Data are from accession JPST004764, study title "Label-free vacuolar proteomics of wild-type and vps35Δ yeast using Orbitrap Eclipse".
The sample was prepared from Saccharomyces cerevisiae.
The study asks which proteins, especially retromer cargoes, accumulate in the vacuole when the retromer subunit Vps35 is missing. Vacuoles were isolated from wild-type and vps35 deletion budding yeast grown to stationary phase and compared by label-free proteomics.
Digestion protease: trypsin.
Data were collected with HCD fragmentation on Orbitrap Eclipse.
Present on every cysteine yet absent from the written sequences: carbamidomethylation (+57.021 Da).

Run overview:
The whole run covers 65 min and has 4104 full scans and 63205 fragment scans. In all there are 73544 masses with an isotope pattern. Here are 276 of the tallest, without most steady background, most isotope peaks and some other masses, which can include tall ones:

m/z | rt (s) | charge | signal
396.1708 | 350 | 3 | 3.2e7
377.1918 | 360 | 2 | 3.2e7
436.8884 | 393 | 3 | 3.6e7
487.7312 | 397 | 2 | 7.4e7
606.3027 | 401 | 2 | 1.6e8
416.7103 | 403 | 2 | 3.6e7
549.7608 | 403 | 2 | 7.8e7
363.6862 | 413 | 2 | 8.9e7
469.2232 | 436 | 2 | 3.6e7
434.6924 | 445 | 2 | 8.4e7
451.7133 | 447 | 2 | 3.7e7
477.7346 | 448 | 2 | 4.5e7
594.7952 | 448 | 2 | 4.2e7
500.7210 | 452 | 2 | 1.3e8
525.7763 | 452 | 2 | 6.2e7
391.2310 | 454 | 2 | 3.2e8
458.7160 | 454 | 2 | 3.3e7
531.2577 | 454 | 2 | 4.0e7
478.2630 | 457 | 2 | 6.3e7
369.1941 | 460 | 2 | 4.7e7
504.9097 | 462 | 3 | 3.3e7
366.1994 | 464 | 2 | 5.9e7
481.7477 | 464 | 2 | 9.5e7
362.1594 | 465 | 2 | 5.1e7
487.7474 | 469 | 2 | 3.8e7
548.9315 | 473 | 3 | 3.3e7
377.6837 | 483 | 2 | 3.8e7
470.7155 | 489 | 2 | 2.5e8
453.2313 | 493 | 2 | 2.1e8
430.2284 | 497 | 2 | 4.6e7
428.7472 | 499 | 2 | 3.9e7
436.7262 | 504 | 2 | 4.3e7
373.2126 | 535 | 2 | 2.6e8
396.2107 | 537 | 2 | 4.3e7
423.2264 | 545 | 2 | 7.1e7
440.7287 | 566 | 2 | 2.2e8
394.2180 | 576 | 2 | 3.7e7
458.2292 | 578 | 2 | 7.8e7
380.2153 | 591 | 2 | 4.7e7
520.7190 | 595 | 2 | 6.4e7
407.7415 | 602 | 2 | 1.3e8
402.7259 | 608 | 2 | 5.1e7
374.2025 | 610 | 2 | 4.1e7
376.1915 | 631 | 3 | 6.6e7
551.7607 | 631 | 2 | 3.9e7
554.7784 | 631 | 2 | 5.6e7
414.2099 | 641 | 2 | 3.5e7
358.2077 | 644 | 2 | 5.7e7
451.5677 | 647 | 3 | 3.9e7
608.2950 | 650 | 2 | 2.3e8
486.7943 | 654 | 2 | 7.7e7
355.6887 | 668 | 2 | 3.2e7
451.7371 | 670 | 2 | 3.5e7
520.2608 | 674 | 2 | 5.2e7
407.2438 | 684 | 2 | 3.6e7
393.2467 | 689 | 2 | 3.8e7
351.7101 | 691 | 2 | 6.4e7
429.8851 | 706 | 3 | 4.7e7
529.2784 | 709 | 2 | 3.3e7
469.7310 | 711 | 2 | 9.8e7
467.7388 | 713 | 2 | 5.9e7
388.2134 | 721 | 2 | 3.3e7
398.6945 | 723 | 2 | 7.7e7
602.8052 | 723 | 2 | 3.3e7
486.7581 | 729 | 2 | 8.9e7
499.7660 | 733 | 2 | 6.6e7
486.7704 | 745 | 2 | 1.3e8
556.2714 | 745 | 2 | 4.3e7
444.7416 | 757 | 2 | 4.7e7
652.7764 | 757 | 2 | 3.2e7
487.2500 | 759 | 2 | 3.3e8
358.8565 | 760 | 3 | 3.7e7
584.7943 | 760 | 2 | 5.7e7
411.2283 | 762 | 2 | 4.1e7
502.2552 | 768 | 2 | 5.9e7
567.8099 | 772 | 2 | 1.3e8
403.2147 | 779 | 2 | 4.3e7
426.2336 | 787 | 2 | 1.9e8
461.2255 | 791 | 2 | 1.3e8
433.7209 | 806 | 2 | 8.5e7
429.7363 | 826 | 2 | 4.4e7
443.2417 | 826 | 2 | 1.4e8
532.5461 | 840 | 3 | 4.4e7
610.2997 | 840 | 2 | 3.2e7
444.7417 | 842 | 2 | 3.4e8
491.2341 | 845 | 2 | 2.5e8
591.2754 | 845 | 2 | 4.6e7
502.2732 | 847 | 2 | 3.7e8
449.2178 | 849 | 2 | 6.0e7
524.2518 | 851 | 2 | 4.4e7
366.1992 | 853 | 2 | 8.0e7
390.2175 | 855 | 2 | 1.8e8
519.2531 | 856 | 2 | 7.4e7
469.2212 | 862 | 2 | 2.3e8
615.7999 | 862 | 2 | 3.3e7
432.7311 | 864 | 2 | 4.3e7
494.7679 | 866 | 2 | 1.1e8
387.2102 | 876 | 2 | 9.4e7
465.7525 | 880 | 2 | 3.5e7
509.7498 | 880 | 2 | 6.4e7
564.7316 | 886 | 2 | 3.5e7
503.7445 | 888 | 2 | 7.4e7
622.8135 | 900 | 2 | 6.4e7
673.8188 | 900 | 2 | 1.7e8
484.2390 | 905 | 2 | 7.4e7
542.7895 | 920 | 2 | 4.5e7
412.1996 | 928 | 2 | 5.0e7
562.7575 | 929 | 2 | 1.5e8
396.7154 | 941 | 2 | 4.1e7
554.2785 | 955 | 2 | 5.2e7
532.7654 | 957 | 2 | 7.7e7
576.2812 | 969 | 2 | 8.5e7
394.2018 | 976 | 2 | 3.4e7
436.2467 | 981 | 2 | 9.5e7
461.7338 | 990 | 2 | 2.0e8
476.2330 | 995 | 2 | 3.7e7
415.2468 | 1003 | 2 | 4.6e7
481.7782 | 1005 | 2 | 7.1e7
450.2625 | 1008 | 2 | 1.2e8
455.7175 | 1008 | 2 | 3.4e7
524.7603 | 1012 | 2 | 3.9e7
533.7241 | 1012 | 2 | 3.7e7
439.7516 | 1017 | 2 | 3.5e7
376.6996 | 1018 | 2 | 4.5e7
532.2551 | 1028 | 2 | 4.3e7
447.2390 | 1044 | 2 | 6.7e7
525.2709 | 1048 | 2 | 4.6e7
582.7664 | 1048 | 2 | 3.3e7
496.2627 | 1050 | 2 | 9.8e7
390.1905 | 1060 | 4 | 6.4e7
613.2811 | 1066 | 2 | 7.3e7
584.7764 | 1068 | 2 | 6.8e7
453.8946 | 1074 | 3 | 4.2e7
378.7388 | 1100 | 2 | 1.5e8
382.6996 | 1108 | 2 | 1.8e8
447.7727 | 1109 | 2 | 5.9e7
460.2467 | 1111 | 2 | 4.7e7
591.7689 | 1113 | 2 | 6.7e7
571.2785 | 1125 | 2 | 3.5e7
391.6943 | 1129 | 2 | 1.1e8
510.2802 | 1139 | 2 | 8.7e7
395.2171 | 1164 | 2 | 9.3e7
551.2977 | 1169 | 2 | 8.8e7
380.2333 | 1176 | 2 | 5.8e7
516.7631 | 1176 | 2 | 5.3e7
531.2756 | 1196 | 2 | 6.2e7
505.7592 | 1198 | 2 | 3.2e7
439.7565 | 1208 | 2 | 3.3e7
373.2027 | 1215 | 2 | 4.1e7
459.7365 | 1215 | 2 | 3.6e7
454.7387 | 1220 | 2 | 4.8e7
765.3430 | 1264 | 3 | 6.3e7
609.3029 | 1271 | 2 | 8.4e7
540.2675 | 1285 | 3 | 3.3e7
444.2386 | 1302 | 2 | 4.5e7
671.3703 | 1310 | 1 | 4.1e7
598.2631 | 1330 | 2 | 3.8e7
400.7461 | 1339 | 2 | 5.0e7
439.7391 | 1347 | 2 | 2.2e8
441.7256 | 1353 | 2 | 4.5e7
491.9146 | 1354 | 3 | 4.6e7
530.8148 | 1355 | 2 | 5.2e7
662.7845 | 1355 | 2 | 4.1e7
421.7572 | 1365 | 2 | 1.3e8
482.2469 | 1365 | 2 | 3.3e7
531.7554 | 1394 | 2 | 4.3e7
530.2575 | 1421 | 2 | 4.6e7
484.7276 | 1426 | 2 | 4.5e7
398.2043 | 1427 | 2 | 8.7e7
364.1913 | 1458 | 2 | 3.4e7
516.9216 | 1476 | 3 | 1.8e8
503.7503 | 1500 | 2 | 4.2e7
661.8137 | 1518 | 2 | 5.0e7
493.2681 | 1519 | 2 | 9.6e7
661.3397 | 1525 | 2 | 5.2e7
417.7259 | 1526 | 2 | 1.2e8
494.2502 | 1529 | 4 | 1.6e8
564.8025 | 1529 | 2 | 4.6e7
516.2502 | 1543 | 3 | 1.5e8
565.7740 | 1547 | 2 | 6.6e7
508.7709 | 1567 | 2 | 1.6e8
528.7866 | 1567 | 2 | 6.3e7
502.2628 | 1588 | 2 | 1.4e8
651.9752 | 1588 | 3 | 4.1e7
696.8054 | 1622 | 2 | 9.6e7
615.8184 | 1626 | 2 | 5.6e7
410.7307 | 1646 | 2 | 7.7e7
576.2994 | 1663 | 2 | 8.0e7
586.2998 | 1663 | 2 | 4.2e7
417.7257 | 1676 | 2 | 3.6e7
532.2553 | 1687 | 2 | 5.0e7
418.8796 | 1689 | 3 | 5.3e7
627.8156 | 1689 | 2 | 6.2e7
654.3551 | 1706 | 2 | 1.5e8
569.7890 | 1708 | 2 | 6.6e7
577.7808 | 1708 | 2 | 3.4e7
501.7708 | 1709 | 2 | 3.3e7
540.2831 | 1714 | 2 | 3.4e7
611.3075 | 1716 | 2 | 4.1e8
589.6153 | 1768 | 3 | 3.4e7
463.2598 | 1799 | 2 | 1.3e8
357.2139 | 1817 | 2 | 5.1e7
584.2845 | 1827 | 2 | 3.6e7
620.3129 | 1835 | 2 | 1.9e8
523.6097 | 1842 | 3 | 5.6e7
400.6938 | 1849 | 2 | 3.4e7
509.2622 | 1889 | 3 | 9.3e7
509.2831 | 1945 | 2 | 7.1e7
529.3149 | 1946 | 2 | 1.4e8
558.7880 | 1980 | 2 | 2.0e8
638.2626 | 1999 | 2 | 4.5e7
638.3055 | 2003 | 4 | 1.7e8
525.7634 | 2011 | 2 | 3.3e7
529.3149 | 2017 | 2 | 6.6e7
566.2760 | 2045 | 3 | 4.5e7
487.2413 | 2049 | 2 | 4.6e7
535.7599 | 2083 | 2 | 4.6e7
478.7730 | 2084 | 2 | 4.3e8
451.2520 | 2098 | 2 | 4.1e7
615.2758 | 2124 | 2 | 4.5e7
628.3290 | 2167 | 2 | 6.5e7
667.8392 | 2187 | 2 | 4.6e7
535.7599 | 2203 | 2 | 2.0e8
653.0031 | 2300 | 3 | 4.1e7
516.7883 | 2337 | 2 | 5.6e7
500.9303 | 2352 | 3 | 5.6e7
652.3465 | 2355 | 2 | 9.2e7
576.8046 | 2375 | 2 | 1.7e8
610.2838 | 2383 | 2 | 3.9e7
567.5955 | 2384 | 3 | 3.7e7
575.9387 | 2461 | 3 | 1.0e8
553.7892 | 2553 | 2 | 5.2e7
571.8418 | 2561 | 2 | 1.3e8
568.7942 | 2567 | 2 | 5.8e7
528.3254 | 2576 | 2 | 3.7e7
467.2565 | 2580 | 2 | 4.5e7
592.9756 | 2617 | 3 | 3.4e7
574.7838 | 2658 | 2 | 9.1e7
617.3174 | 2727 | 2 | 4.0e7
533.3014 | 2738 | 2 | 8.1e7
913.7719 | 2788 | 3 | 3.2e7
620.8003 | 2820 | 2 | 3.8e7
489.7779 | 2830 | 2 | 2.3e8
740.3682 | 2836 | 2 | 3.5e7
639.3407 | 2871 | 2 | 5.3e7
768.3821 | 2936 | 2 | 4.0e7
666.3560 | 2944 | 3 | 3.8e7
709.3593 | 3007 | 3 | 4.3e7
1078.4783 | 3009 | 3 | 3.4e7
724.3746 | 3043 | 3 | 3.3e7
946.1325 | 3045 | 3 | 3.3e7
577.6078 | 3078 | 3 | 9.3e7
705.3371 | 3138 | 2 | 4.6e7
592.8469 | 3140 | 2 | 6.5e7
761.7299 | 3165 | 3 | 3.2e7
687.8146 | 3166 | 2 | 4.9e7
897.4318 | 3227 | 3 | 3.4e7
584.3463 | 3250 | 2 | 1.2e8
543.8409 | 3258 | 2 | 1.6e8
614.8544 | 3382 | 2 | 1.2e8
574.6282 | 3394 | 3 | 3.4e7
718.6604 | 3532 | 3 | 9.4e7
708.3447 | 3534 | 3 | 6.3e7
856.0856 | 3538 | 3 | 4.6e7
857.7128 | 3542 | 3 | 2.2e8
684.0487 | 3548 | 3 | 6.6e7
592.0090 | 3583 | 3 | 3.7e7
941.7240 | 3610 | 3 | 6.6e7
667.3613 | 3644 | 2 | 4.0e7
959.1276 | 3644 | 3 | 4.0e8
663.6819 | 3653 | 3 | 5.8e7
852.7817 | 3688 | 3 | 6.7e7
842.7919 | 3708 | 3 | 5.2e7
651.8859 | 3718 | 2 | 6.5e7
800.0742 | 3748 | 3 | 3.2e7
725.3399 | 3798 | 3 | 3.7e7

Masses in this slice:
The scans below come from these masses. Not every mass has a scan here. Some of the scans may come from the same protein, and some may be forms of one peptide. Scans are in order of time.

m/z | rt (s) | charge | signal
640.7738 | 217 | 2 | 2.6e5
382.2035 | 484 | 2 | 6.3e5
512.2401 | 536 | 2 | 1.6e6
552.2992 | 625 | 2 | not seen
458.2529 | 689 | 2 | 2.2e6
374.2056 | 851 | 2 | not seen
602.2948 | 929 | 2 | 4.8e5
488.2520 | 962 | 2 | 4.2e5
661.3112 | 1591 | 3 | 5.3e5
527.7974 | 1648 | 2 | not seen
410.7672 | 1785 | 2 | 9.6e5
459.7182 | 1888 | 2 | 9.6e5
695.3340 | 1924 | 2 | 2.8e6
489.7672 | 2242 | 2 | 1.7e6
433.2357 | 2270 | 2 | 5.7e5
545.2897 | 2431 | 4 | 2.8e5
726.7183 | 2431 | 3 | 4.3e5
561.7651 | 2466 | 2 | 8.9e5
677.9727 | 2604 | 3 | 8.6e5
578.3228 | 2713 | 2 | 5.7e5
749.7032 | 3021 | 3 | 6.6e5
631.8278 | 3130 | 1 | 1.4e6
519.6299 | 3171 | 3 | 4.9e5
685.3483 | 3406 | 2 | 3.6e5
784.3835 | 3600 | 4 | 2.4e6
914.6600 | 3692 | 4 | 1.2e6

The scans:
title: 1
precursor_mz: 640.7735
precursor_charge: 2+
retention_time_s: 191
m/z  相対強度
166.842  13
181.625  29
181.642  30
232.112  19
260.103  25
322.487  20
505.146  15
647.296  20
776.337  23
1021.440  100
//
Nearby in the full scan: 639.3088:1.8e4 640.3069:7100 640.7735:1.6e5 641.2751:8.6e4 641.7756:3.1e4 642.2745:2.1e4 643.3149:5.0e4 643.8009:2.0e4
Fragment annotation: {"232.112": "a2", "260.103": "b2", "647.296": "y6", "776.337": "y7", "1021.440": "y10"}
Peptide call: VCGSTEGENAEK, 90%
Protein: Protein SCP160 (SCP160, P06105)

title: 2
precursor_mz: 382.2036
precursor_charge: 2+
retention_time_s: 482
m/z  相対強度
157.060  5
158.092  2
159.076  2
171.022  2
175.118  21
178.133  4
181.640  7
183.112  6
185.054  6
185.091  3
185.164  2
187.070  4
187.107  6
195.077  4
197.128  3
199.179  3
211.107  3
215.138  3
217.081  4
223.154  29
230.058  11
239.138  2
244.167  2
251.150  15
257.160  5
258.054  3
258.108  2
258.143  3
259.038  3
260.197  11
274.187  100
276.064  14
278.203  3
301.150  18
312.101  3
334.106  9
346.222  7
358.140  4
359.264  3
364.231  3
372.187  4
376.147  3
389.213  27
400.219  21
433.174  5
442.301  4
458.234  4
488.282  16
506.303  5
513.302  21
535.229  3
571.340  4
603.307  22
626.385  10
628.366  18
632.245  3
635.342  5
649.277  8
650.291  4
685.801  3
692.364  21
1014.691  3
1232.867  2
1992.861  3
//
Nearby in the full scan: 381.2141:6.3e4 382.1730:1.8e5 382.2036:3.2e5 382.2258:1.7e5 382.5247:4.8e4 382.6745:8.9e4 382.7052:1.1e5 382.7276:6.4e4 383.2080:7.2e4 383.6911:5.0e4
Fragment annotation: {"258.108": "b3", "260.197": "y2", "359.264": "y3", "442.301": "y4-CH4SO", "506.303": "y4", "628.366": "y6-CH4SO", "635.342": "y5", "692.364": "y6"}
Peptide call: AGEM(+15.99)VLK, 90%
Protein: Protein SCP160 (SCP160, P06105)

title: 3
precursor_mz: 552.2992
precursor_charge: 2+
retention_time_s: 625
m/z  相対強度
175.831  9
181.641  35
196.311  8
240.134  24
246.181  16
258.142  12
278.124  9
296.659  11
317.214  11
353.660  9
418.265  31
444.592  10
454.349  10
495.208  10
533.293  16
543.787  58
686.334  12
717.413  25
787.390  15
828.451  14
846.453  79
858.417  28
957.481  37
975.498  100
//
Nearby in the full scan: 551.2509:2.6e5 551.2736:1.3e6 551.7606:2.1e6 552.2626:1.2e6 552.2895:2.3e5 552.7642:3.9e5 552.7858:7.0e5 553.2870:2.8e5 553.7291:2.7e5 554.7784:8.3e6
Fragment annotation: {"240.134": "b2-H2O", "246.181": "y2", "258.142": "b2", "317.214": "y3", "418.265": "y4", "533.293": "y5", "543.787": "prec-NH3++", "686.334": "b6", "717.413": "y7", "828.451": "y8-H2O", "846.453": "y8", "858.417": "b8", "957.481": "b9", "975.498": "y9"}
Peptide call: KEEALDTAVK, 99%
Protein: Protein SCP160 (SCP160, P06105)

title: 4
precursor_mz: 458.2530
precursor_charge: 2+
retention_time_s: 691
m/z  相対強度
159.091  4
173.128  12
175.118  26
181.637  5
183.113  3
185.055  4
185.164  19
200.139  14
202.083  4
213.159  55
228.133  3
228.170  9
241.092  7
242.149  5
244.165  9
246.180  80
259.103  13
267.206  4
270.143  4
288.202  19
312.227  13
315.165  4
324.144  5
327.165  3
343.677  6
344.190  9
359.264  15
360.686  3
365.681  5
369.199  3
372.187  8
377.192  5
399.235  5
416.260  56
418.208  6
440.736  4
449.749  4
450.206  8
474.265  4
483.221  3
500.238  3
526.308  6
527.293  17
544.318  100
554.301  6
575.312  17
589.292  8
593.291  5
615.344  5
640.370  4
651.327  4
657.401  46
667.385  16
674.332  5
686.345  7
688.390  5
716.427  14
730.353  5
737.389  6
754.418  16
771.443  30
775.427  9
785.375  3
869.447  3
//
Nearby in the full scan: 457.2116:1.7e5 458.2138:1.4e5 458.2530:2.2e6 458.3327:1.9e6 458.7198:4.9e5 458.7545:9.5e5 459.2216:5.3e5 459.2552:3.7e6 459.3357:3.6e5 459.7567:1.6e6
Fragment annotation: {"175.118": "y1", "200.139": "internal-NL-CO", "202.083": "internal-SN", "228.133": "internal-NL", "241.092": "b3-H2O", "242.149": "internal-LQ", "259.103": "b3", "288.202": "y2", "315.165": "internal-SNL", "344.190": "a4", "372.187": "b4", "399.235": "y3-NH3", "416.260": "y3", "483.221": "b5-NH3", "526.308": "y4-H2O", "527.293": "y4-NH3", "544.318": "y4", "640.370": "y5-NH3", "657.401": "y5", "754.418": "y6-NH3", "771.443": "y6"}
Peptide call: GSNLQQIR, 99%
Protein: Protein SCP160 (SCP160, P06105)

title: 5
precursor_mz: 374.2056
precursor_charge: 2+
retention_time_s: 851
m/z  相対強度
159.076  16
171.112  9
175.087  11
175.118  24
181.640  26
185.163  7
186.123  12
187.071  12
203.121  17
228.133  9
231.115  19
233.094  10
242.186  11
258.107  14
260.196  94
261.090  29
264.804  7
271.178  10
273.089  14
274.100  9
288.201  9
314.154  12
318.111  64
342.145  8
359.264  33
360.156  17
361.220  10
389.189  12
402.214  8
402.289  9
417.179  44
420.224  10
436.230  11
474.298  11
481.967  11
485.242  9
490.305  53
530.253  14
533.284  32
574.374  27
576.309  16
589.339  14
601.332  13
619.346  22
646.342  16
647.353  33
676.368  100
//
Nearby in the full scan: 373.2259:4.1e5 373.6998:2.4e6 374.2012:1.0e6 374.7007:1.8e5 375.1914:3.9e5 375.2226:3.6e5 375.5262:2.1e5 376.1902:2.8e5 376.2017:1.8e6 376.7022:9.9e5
Against scan 2, the neutral mass is about 16.00 Da lighter. Recurring here: scan 2's b3, y2 and y3. Shifted by that mass: that scan's y4 to 490.305, y5 to 619.346, y6 to 676.368.
Fragment annotation: {"242.186": "y2-H2O", "258.107": "b3", "260.196": "y2", "318.111": "internal-GEM", "342.145": "internal-EMV-H2O", "359.264": "y3", "360.156": "internal-EMV", "417.179": "internal-GEMV", "490.305": "y4", "601.332": "y5-H2O", "619.346": "y5", "676.368": "y6"}
Peptide call: AGEMVLK, 99%
Protein: Protein SCP160 (SCP160, P06105)

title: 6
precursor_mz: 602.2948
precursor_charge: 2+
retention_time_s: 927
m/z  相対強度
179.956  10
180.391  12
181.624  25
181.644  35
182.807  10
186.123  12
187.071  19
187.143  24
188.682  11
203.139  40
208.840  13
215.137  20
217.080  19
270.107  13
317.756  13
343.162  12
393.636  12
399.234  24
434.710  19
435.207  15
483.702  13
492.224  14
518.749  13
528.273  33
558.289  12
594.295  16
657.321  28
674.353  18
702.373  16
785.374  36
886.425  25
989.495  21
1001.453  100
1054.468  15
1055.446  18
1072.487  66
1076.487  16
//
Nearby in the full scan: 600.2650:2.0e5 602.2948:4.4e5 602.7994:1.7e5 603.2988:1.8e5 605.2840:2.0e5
Fragment annotation: {"186.123": "b2", "187.071": "internal-DA", "203.139": "y2", "217.080": "internal-TD", "343.162": "internal-NVE", "399.234": "b4", "434.710": "b8-H2O++", "435.207": "b8-NH3++", "492.224": "b9-H2O++", "528.273": "b5", "657.321": "b6", "785.374": "b7", "886.425": "b8", "1001.453": "b9", "1054.468": "b10-H2O", "1072.487": "b10"}
Peptide call: KGNVEEQTDAL, 99%
Protein: Reduced viability upon starvation protein 167 (RVS167, P39743)

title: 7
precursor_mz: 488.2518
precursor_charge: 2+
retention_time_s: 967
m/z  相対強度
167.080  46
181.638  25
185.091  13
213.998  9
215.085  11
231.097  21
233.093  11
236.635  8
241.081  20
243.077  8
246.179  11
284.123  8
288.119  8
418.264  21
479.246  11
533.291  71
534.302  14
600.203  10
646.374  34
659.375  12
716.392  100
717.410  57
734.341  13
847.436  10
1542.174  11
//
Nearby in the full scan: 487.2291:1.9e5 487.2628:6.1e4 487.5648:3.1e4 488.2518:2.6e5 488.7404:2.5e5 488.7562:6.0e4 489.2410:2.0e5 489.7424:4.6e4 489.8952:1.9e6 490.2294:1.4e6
Compared with scan 3, this peptide measures about 128.09 Da lighter. Shared peaks include scan 3's y2, y4, y5 and y7.
Fragment annotation: {"231.097": "a2", "241.081": "b2-H2O", "246.179": "y2", "288.119": "internal-DTA", "418.264": "y4", "479.246": "prec-H2O++", "533.291": "y5", "646.374": "y6", "717.410": "y7"}
Peptide call: EEALDTAVK, 99%
Protein: Protein SCP160 (SCP160, P06105)

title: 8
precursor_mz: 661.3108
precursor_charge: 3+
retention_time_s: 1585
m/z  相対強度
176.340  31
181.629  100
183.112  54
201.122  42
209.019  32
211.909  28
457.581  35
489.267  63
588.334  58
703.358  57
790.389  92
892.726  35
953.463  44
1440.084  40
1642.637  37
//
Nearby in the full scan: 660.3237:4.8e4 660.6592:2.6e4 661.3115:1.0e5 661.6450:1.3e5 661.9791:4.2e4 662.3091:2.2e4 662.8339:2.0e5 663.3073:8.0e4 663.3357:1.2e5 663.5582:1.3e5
Fragment annotation: {"201.122": "a2", "489.267": "y5", "588.334": "y6", "703.358": "y7", "790.389": "y8", "953.463": "y9"}
Peptide call: EVDEKPTETYSDVGGLDK, 90%
Protein: 26S proteasome regulatory subunit 6A (RPT5, P33297)

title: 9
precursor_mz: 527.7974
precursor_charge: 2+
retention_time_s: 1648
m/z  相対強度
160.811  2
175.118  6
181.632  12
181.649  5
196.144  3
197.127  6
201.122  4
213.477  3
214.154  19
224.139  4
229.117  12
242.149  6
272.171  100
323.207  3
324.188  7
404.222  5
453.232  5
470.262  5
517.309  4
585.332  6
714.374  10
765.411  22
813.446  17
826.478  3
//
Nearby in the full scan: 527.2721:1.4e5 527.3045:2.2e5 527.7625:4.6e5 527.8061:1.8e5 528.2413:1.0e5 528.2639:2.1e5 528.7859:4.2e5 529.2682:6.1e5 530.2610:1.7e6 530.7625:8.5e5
Fragment annotation: {"175.118": "y1", "201.122": "internal-VE-CO", "214.154": "a2", "224.139": "b2-H2O", "229.117": "internal-VE", "242.149": "b2", "272.171": "y2", "323.207": "b3-H2O", "324.188": "b3-NH3", "453.232": "b4-NH3", "470.262": "b4", "585.332": "y5", "714.374": "y6", "765.411": "b7-H2O", "813.446": "y7"}
Peptide call: QIVEVVDPR, 99%
Protein: ATP-dependent RNA helicase DBP3 (DBP3, P20447)

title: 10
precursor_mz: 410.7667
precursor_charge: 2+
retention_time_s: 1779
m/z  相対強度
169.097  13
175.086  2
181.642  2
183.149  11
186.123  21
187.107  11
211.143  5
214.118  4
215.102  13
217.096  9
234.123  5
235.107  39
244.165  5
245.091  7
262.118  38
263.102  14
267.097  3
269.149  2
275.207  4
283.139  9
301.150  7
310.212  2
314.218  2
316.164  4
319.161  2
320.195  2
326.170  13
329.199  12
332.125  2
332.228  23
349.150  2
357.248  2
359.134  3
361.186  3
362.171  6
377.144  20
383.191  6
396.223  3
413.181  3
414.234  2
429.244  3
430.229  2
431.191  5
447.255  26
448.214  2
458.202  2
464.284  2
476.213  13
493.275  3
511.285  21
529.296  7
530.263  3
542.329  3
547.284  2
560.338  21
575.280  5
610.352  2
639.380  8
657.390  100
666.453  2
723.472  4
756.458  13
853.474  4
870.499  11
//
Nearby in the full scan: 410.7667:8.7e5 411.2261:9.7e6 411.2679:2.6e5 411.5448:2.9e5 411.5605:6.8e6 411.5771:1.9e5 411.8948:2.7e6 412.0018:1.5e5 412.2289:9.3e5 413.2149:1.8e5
Fragment annotation: {"234.123": "b3-H2O", "244.165": "y2", "357.248": "y3", "464.284": "b5", "666.453": "y6", "723.472": "y7"}
Peptide call: PGPLVLPK, 50%
Protein: SNF1-activating kinase 1 (SAK1, P38990), if the peptide is right

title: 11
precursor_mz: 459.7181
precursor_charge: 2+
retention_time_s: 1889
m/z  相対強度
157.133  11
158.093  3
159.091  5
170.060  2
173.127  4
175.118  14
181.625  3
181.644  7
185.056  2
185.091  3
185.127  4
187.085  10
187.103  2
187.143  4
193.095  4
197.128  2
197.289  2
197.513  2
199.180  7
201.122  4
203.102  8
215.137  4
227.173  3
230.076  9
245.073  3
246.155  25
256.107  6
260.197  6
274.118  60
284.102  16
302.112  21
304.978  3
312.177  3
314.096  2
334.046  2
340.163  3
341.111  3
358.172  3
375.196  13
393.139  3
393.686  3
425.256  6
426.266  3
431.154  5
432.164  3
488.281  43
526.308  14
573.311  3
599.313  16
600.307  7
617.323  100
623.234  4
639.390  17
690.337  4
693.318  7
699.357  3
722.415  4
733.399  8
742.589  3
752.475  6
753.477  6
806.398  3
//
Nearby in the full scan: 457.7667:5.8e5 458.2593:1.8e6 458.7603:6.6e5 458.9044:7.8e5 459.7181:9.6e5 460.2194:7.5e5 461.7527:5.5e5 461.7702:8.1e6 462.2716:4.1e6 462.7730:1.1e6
Fragment annotation: {"158.093": "y1-NH3", "159.091": "immonium W", "175.118": "y1", "246.155": "y2", "274.118": "a2", "284.102": "b2-H2O", "302.112": "b2", "358.172": "y3-NH3", "375.196": "y3", "393.686": "y6-NH3++", "431.154": "b3", "488.281": "y4", "599.313": "y5-H2O", "617.323": "y5"}
Peptide call: DWELEAR, 99%
Protein: Nucleoporin NUP84 (NUP84, P52891)
Likely also present: TEDNYILTLHR, charge 3, m/z 458.90; its peaks: y2 312.177, y3 425.256, y4 526.308, y5 639.390, y6 752.475

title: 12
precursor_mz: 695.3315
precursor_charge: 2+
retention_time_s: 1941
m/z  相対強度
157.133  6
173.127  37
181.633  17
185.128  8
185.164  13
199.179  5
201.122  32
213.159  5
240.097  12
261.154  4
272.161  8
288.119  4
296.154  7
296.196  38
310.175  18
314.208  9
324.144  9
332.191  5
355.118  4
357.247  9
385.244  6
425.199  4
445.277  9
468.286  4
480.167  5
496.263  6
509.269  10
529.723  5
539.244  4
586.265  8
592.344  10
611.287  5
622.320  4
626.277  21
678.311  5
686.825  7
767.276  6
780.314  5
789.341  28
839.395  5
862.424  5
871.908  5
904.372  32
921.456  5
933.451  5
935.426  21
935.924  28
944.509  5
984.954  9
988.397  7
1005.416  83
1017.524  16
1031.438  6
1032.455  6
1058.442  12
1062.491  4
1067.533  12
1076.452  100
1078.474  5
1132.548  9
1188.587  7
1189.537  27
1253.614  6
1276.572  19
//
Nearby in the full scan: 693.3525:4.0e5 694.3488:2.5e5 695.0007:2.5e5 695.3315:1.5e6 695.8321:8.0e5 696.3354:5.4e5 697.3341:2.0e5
Fragment annotation: {"157.133": "internal-IA-CO", "173.127": "a2", "185.128": "internal-IA", "201.122": "b2", "272.161": "internal-SIA", "288.119": "internal-ATD", "296.196": "b3-H2O", "310.175": "y2", "314.208": "b3", "357.247": "a4", "385.244": "b4", "425.199": "y3", "468.286": "b5-H2O", "529.723": "y9-H2O++", "539.244": "y4", "586.265": "y10-H2O++", "626.277": "y5", "789.341": "y6", "904.372": "y7", "988.397": "y8-NH3", "1005.416": "y8", "1058.442": "y9-H2O", "1076.452": "y9", "1189.537": "y10", "1276.572": "y11"}
Peptide call: LSIATDYSNDYK, 99%
Protein: Ceramide very long chain fatty acid hydroxylase SCS7 (SCS7, Q03529)

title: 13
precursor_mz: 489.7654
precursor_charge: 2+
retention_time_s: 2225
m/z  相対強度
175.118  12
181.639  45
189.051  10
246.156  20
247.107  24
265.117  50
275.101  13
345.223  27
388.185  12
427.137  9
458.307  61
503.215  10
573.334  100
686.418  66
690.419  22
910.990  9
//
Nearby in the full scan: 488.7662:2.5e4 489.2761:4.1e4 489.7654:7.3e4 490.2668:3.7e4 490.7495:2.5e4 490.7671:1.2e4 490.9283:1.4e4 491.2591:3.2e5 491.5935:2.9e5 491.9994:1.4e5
Fragment annotation: {"175.118": "y1", "246.156": "y2", "265.117": "a2", "275.101": "b2-H2O", "345.223": "y3", "388.185": "b3-H2O", "458.307": "y4", "503.215": "b4-H2O", "573.334": "y5", "686.418": "y6"}
Peptide call: EYLDLVAR, 99%
Protein: Nucleoporin NUP84 (NUP84, P52891)

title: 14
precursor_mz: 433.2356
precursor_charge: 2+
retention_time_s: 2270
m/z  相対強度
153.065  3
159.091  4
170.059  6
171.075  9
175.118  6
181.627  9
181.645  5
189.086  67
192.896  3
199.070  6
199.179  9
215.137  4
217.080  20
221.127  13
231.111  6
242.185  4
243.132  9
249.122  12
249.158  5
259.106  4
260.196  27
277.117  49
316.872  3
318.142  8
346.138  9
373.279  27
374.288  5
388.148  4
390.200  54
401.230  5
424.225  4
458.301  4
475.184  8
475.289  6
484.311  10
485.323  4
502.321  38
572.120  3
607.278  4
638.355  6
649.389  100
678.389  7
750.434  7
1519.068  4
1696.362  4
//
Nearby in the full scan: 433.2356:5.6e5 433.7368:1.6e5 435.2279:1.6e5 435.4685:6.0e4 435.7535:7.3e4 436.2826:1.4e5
Fragment annotation: {"189.086": "a2", "199.070": "b2-H2O", "215.137": "internal-EL-CO", "217.080": "b2", "221.127": "internal-TF-CO", "231.111": "internal-TF-H2O", "242.185": "y2-H2O", "243.132": "internal-EL", "249.122": "internal-TF", "259.106": "internal-FE-H2O", "260.196": "y2", "277.117": "internal-FE", "346.138": "b3-H2O", "373.279": "y3", "390.200": "internal-FEL", "424.225": "prec-H2O++", "475.184": "b4-H2O", "484.311": "y4-H2O", "502.321": "y4", "649.389": "y5", "750.434": "y6"}
Peptide call: DTFELIK, 98%
Protein: Nucleoporin NUP84 (NUP84, P52891)

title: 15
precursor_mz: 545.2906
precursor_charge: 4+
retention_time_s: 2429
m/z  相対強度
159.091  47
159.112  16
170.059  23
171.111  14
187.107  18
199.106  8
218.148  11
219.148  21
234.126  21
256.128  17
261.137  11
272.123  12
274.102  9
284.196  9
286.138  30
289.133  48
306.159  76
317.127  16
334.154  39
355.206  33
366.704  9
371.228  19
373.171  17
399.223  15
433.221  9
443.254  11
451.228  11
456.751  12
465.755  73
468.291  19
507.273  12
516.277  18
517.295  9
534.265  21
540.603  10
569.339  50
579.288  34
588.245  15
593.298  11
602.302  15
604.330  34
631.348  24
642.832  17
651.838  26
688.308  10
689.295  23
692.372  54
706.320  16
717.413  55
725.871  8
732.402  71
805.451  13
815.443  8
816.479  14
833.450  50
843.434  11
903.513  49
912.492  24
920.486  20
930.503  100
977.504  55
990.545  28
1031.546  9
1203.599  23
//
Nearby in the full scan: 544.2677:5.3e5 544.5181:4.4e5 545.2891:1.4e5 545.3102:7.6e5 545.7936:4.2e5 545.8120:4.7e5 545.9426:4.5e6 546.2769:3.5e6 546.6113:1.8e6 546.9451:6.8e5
Fragment annotation: {"171.111": "b2", "284.196": "b3", "507.273": "y14+++", "631.348": "y12++", "725.871": "b13++", "843.434": "b16-H2O++"}
Peptide call: LGLIFDEEPAEHVGPVAEKK, 90%
Protein: Protein YRO2 (YRO2, P38079)
Likely also present: WFVGDTPTYTIHAK, charge 3, m/z 545.94; its peaks: y2 218.148, b2 334.154, y3 355.206, b3 433.221, y4 468.291, y5 569.339, b6 706.320, y6 732.402, y7 833.450, y8 930.503, y9 1031.546, y11 1203.599

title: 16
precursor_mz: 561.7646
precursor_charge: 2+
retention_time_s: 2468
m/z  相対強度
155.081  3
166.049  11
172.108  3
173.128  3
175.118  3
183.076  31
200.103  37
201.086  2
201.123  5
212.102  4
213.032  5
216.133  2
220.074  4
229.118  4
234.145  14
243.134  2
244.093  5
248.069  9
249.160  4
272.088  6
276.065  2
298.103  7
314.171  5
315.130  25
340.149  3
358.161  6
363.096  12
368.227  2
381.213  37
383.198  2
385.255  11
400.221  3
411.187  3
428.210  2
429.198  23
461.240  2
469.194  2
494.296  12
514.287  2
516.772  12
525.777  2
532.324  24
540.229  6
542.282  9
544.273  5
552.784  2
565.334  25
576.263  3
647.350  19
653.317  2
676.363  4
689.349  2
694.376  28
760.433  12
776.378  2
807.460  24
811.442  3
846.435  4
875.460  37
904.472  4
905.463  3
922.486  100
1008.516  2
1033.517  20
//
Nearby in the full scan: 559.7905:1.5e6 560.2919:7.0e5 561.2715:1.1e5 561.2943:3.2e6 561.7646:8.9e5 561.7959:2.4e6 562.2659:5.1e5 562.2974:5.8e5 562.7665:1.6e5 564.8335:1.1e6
Fragment annotation: {"175.118": "y1", "220.074": "a2", "248.069": "b2", "363.096": "b3", "368.227": "y3-NH3", "385.255": "y3", "532.324": "y4", "647.350": "y5", "760.433": "y6", "875.460": "y7"}
Peptide call: SCDLDFPLR, 99%
Protein: Nucleoporin NUP84 (NUP84, P52891)
Likely also present: AQDLEAIFSK, charge 2, m/z 561.29; its peaks: b2 200.103, y2 234.145, b3 315.130, y3 381.213, b4 428.210, y4 494.296, y5 565.334, y6 694.376, y7 807.460, y8 922.486

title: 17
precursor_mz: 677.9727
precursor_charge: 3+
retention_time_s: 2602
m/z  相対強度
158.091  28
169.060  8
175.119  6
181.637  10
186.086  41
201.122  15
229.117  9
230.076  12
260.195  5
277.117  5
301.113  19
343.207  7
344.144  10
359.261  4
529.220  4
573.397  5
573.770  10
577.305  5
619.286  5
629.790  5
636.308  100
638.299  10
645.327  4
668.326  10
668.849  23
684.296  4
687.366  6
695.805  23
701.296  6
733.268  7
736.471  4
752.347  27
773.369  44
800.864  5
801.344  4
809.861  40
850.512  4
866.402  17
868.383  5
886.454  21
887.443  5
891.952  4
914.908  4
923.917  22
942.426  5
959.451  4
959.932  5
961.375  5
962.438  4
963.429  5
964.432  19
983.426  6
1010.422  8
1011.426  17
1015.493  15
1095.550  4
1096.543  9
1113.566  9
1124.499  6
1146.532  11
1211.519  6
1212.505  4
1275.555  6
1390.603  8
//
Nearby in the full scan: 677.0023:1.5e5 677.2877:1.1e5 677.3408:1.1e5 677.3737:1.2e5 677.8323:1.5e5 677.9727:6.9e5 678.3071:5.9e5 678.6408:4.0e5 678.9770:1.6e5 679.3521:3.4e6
Fragment annotation: {"158.091": "a2", "169.060": "b2-NH3", "175.119": "y1", "186.086": "b2", "201.122": "internal-DL-CO", "229.117": "internal-DL", "301.113": "b3", "344.144": "internal-DLD", "529.220": "b5", "573.770": "y9++", "619.286": "y5-NH3", "636.308": "y5", "695.805": "y11++", "752.347": "y12++", "773.369": "y6", "801.344": "y13-NH3++", "809.861": "y13++", "866.402": "y14++", "886.454": "y7", "914.908": "y15-H2O++", "923.917": "y15++", "1015.493": "y8", "1146.532": "y9", "1390.603": "y11"}
Peptide call: NADLDLDEMELHPYNSR, 99%
Protein: Nucleoporin NUP84 (NUP84, P52891)

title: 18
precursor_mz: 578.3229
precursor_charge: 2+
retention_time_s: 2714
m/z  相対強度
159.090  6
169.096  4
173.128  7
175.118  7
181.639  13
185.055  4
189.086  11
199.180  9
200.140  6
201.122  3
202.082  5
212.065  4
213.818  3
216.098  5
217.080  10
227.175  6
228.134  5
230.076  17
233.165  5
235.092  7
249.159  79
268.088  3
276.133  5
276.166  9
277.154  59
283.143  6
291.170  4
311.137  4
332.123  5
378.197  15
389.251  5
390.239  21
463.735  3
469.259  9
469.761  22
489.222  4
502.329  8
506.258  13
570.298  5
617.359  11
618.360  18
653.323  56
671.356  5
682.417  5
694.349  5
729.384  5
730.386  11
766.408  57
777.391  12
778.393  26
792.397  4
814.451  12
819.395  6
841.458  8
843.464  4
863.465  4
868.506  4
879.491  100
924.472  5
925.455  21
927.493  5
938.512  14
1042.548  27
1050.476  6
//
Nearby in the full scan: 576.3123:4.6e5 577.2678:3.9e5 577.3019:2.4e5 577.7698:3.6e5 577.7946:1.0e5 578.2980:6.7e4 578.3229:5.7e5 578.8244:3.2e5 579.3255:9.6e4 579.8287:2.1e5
Fragment annotation: {"199.180": "internal-LL-CO", "216.098": "internal-QS", "227.175": "internal-LL", "249.159": "a2", "276.133": "internal-FQ", "277.154": "b2", "291.170": "y3", "378.197": "y4", "390.239": "b3", "506.258": "y5", "653.323": "y6", "766.408": "y7", "879.491": "y8", "1042.548": "y9"}
Peptide call: IYLLFQSSGK, 99%
Protein: Nucleoporin NUP84 (NUP84, P52891)

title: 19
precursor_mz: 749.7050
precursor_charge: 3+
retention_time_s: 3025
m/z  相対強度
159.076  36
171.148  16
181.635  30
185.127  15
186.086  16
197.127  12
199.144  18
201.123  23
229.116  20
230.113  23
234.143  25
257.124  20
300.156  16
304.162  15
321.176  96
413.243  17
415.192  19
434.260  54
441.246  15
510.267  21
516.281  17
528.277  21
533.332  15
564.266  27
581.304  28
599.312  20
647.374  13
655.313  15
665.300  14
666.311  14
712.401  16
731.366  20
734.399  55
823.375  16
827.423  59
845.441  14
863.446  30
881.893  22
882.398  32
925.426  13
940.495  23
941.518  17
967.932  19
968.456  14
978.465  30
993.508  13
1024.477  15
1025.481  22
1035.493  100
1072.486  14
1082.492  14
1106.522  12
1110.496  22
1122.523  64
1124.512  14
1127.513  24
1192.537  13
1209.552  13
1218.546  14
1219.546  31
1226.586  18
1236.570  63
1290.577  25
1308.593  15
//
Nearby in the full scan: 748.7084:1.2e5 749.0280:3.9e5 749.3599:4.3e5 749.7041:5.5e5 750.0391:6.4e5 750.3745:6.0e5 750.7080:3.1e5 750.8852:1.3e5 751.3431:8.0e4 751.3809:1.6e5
Fragment annotation: {"159.076": "b2", "185.127": "internal-LA", "186.086": "internal-GQ", "201.123": "internal-IS", "229.116": "internal-LD", "230.113": "b3", "234.143": "y2", "257.124": "internal-AGQ", "300.156": "internal-ALD", "321.176": "y3", "415.192": "b5", "434.260": "y4", "510.267": "b6-H2O", "528.277": "b6", "533.332": "y5", "581.304": "b7-H2O", "599.312": "b7", "647.374": "y6", "712.401": "b8", "734.399": "y7", "827.423": "b9", "845.441": "y8-H2O", "863.446": "y8", "940.495": "b10", "978.465": "y9", "1035.493": "y10", "1122.523": "y11", "1218.546": "y12-H2O", "1219.546": "y12-NH3", "1236.570": "y12", "1290.577": "y13-NH3"}
Peptide call: SAAGQLALDLANSGDESNVISSK, 99%
Protein: Nucleoporin NUP84 (NUP84, P52891)

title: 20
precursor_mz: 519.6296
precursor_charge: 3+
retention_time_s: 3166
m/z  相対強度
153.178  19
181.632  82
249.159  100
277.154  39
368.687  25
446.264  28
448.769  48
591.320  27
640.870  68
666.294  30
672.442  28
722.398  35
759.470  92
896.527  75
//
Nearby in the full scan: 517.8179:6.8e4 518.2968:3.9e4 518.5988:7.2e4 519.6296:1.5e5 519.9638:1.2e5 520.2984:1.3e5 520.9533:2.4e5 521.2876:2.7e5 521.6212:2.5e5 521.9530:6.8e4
Fragment annotation: {"249.159": "a2", "277.154": "b2", "446.264": "y4", "448.769": "y8++", "640.870": "y12++", "672.442": "y6", "722.398": "y13++", "759.470": "y7", "896.527": "y8"}
Peptide call: LYVDAVHSIIALSR, 90%
Protein: Nucleoporin NUP84 (NUP84, P52891)

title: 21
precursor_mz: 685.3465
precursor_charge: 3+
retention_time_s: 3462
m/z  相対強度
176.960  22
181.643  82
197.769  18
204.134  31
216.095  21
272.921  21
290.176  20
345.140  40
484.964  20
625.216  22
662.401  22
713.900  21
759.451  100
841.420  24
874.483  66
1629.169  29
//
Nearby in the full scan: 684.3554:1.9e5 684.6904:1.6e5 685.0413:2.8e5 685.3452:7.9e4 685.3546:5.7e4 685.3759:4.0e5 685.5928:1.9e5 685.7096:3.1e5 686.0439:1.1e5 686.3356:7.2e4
Fragment annotation: {"662.401": "y5", "759.451": "y6", "874.483": "y7"}
Peptide call: IEQNNEQNPIDPFNIIR, 60%
Protein: Nucleoporin NUP84 (NUP84, P52891), if the peptide is right

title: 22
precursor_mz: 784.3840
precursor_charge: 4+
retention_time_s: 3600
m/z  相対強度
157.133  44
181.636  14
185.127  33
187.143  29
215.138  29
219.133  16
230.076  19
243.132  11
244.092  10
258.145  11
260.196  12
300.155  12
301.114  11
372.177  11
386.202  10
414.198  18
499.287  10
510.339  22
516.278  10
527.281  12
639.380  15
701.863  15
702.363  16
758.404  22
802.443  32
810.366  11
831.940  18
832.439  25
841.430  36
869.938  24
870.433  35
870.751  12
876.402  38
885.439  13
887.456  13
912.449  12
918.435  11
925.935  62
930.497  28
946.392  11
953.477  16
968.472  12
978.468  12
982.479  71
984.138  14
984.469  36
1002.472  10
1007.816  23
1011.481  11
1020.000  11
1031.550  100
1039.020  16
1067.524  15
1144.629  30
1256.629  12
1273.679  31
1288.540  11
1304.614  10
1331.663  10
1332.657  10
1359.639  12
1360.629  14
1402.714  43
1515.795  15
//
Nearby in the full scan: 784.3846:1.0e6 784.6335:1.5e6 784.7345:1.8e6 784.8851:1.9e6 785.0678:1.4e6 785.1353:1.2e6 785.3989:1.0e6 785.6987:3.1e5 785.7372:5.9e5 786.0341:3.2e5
Fragment annotation: {"157.133": "a2", "185.127": "b2", "187.143": "y3++", "215.138": "internal-IT", "230.076": "internal-DN", "243.132": "internal-LE", "244.092": "internal-EN", "260.196": "y2", "300.155": "b3", "301.114": "internal-ADN", "372.177": "internal-LEE", "386.202": "a4", "414.198": "b4", "499.287": "a5", "510.339": "y4", "516.278": "y8++", "527.281": "b5", "639.380": "y5", "701.863": "y11++", "702.363": "y11++ isotope", "758.404": "y12++", "802.443": "y6", "810.366": "b14++", "831.940": "y13++", "832.439": "y13++ isotope", "887.456": "y14-NH3++", "930.497": "y7", "953.477": "y15++", "968.472": "b9-H2O", "984.138": "y24+++", "984.469": "y24+++ isotope", "1007.816": "y25+++", "1031.550": "y8", "1144.629": "y9", "1256.629": "y10-NH3", "1273.679": "y10", "1304.614": "y21++", "1402.714": "y11", "1515.795": "y12"}
Peptide call: IADNISKDENEDQFLEEITQYEHLIK, 99%
Protein: Nucleoporin NUP84 (NUP84, P52891)

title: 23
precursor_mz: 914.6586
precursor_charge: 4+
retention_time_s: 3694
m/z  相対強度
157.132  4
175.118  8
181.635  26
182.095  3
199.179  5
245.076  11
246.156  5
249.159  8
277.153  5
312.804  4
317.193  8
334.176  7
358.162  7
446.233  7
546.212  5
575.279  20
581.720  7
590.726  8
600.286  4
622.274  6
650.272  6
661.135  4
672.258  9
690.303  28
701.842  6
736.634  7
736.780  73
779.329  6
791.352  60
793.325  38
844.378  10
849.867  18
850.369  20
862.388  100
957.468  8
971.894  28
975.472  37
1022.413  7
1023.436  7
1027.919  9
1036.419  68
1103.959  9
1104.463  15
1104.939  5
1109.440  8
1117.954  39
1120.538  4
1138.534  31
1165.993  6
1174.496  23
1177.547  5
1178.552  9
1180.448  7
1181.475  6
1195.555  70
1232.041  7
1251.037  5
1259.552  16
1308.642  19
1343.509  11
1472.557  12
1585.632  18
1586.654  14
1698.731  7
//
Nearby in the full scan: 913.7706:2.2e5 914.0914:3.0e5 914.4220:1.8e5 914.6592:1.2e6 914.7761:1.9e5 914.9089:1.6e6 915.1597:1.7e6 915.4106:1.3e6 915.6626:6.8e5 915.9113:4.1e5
Fragment annotation: {"175.118": "y1", "245.076": "internal-ED", "246.156": "y2", "249.159": "internal-YL-CO", "277.153": "internal-YL", "317.193": "y3", "334.176": "internal-IGY", "358.162": "internal-LED", "446.233": "y4", "575.279": "y5", "581.720": "b11-H2O++", "590.726": "b11++", "672.258": "b12++", "690.303": "y6", "736.780": "b13++", "791.352": "y7", "793.325": "b14++", "844.378": "y8-H2O", "849.867": "b15++", "850.369": "b15++ isotope", "862.388": "y8", "957.468": "y9-H2O", "971.894": "b17++", "975.472": "y9", "1036.419": "b18++", "1117.954": "b19++", "1138.534": "y10", "1174.496": "b20++", "1177.547": "y11-H2O", "1180.448": "b11", "1195.555": "y11", "1259.552": "b22++", "1308.642": "y12", "1343.509": "b12", "1472.557": "b13", "1585.632": "b14", "1698.731": "b15"}
Peptide call: DSDVHEHSDSAYEILEDEYLIGYLATDEEAAR, 99%
Protein: Ceramide very long chain fatty acid hydroxylase SCS7 (SCS7, Q03529)

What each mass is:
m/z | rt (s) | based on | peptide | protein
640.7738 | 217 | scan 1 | VCGSTEGENAEK | SCP160
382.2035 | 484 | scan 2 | AGEM(+15.99)VLK | SCP160
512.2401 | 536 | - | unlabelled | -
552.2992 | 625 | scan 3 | KEEALDTAVK | SCP160
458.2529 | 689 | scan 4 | GSNLQQIR | SCP160
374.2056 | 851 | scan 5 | AGEMVLK | SCP160
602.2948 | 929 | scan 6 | KGNVEEQTDAL | RVS167
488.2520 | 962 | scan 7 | EEALDTAVK | SCP160
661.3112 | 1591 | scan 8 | EVDEKPTETYSDVGGLDK | RPT5
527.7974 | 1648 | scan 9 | QIVEVVDPR | DBP3
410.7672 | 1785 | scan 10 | PGPLVLPK (only a guess) | SAK1, if the peptide is right
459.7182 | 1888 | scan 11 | DWELEAR | NUP84
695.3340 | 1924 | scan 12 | LSIATDYSNDYK | SCS7
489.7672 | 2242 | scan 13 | EYLDLVAR | NUP84
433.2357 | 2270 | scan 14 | DTFELIK | NUP84
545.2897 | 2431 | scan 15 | LGLIFDEEPAEHVGPVAEKK | YRO2
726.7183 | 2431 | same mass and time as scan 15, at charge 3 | LGLIFDEEPAEHVGPVAEKK | YRO2
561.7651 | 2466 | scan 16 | SCDLDFPLR | NUP84
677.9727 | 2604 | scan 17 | NADLDLDEMELHPYNSR | NUP84
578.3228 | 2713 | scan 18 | IYLLFQSSGK | NUP84
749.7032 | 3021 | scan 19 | SAAGQLALDLANSGDESNVISSK | NUP84
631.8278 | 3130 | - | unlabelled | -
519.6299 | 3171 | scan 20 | LYVDAVHSIIALSR | NUP84
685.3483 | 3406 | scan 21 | IEQNNEQNPIDPFNIIR (uncertain) | NUP84, if the peptide is right
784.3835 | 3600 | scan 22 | IADNISKDENEDQFLEEITQYEHLIK | NUP84
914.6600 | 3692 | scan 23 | DSDVHEHSDSAYEILEDEYLIGYLATDEEAAR | SCS7

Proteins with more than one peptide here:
- Scans 1, 2, 3, 4, 5 and 7: 5 peptides of Protein SCP160 (SCP160, P06105). These scans cover residues 654-661, 1066-1077, 1130-1139 and 1212-1218 of its 1222 residues.
- Scans 11, 13, 14, 16, 17, 18, 19, 20 and 22: 9 peptides of Nucleoporin NUP84 (NUP84, P52891). These scans cover residues 44-73, 86-102, 155-163, 522-535, 567-592, 626-632, 701-710 and 713-720 of its 726 residues. Scan 21 may belong here too.
- Scans 12 and 23: 2 peptides of Ceramide very long chain fatty acid hydroxylase SCS7 (SCS7, Q03529). These scans cover residues 66-97 and 132-143 of its 384 residues.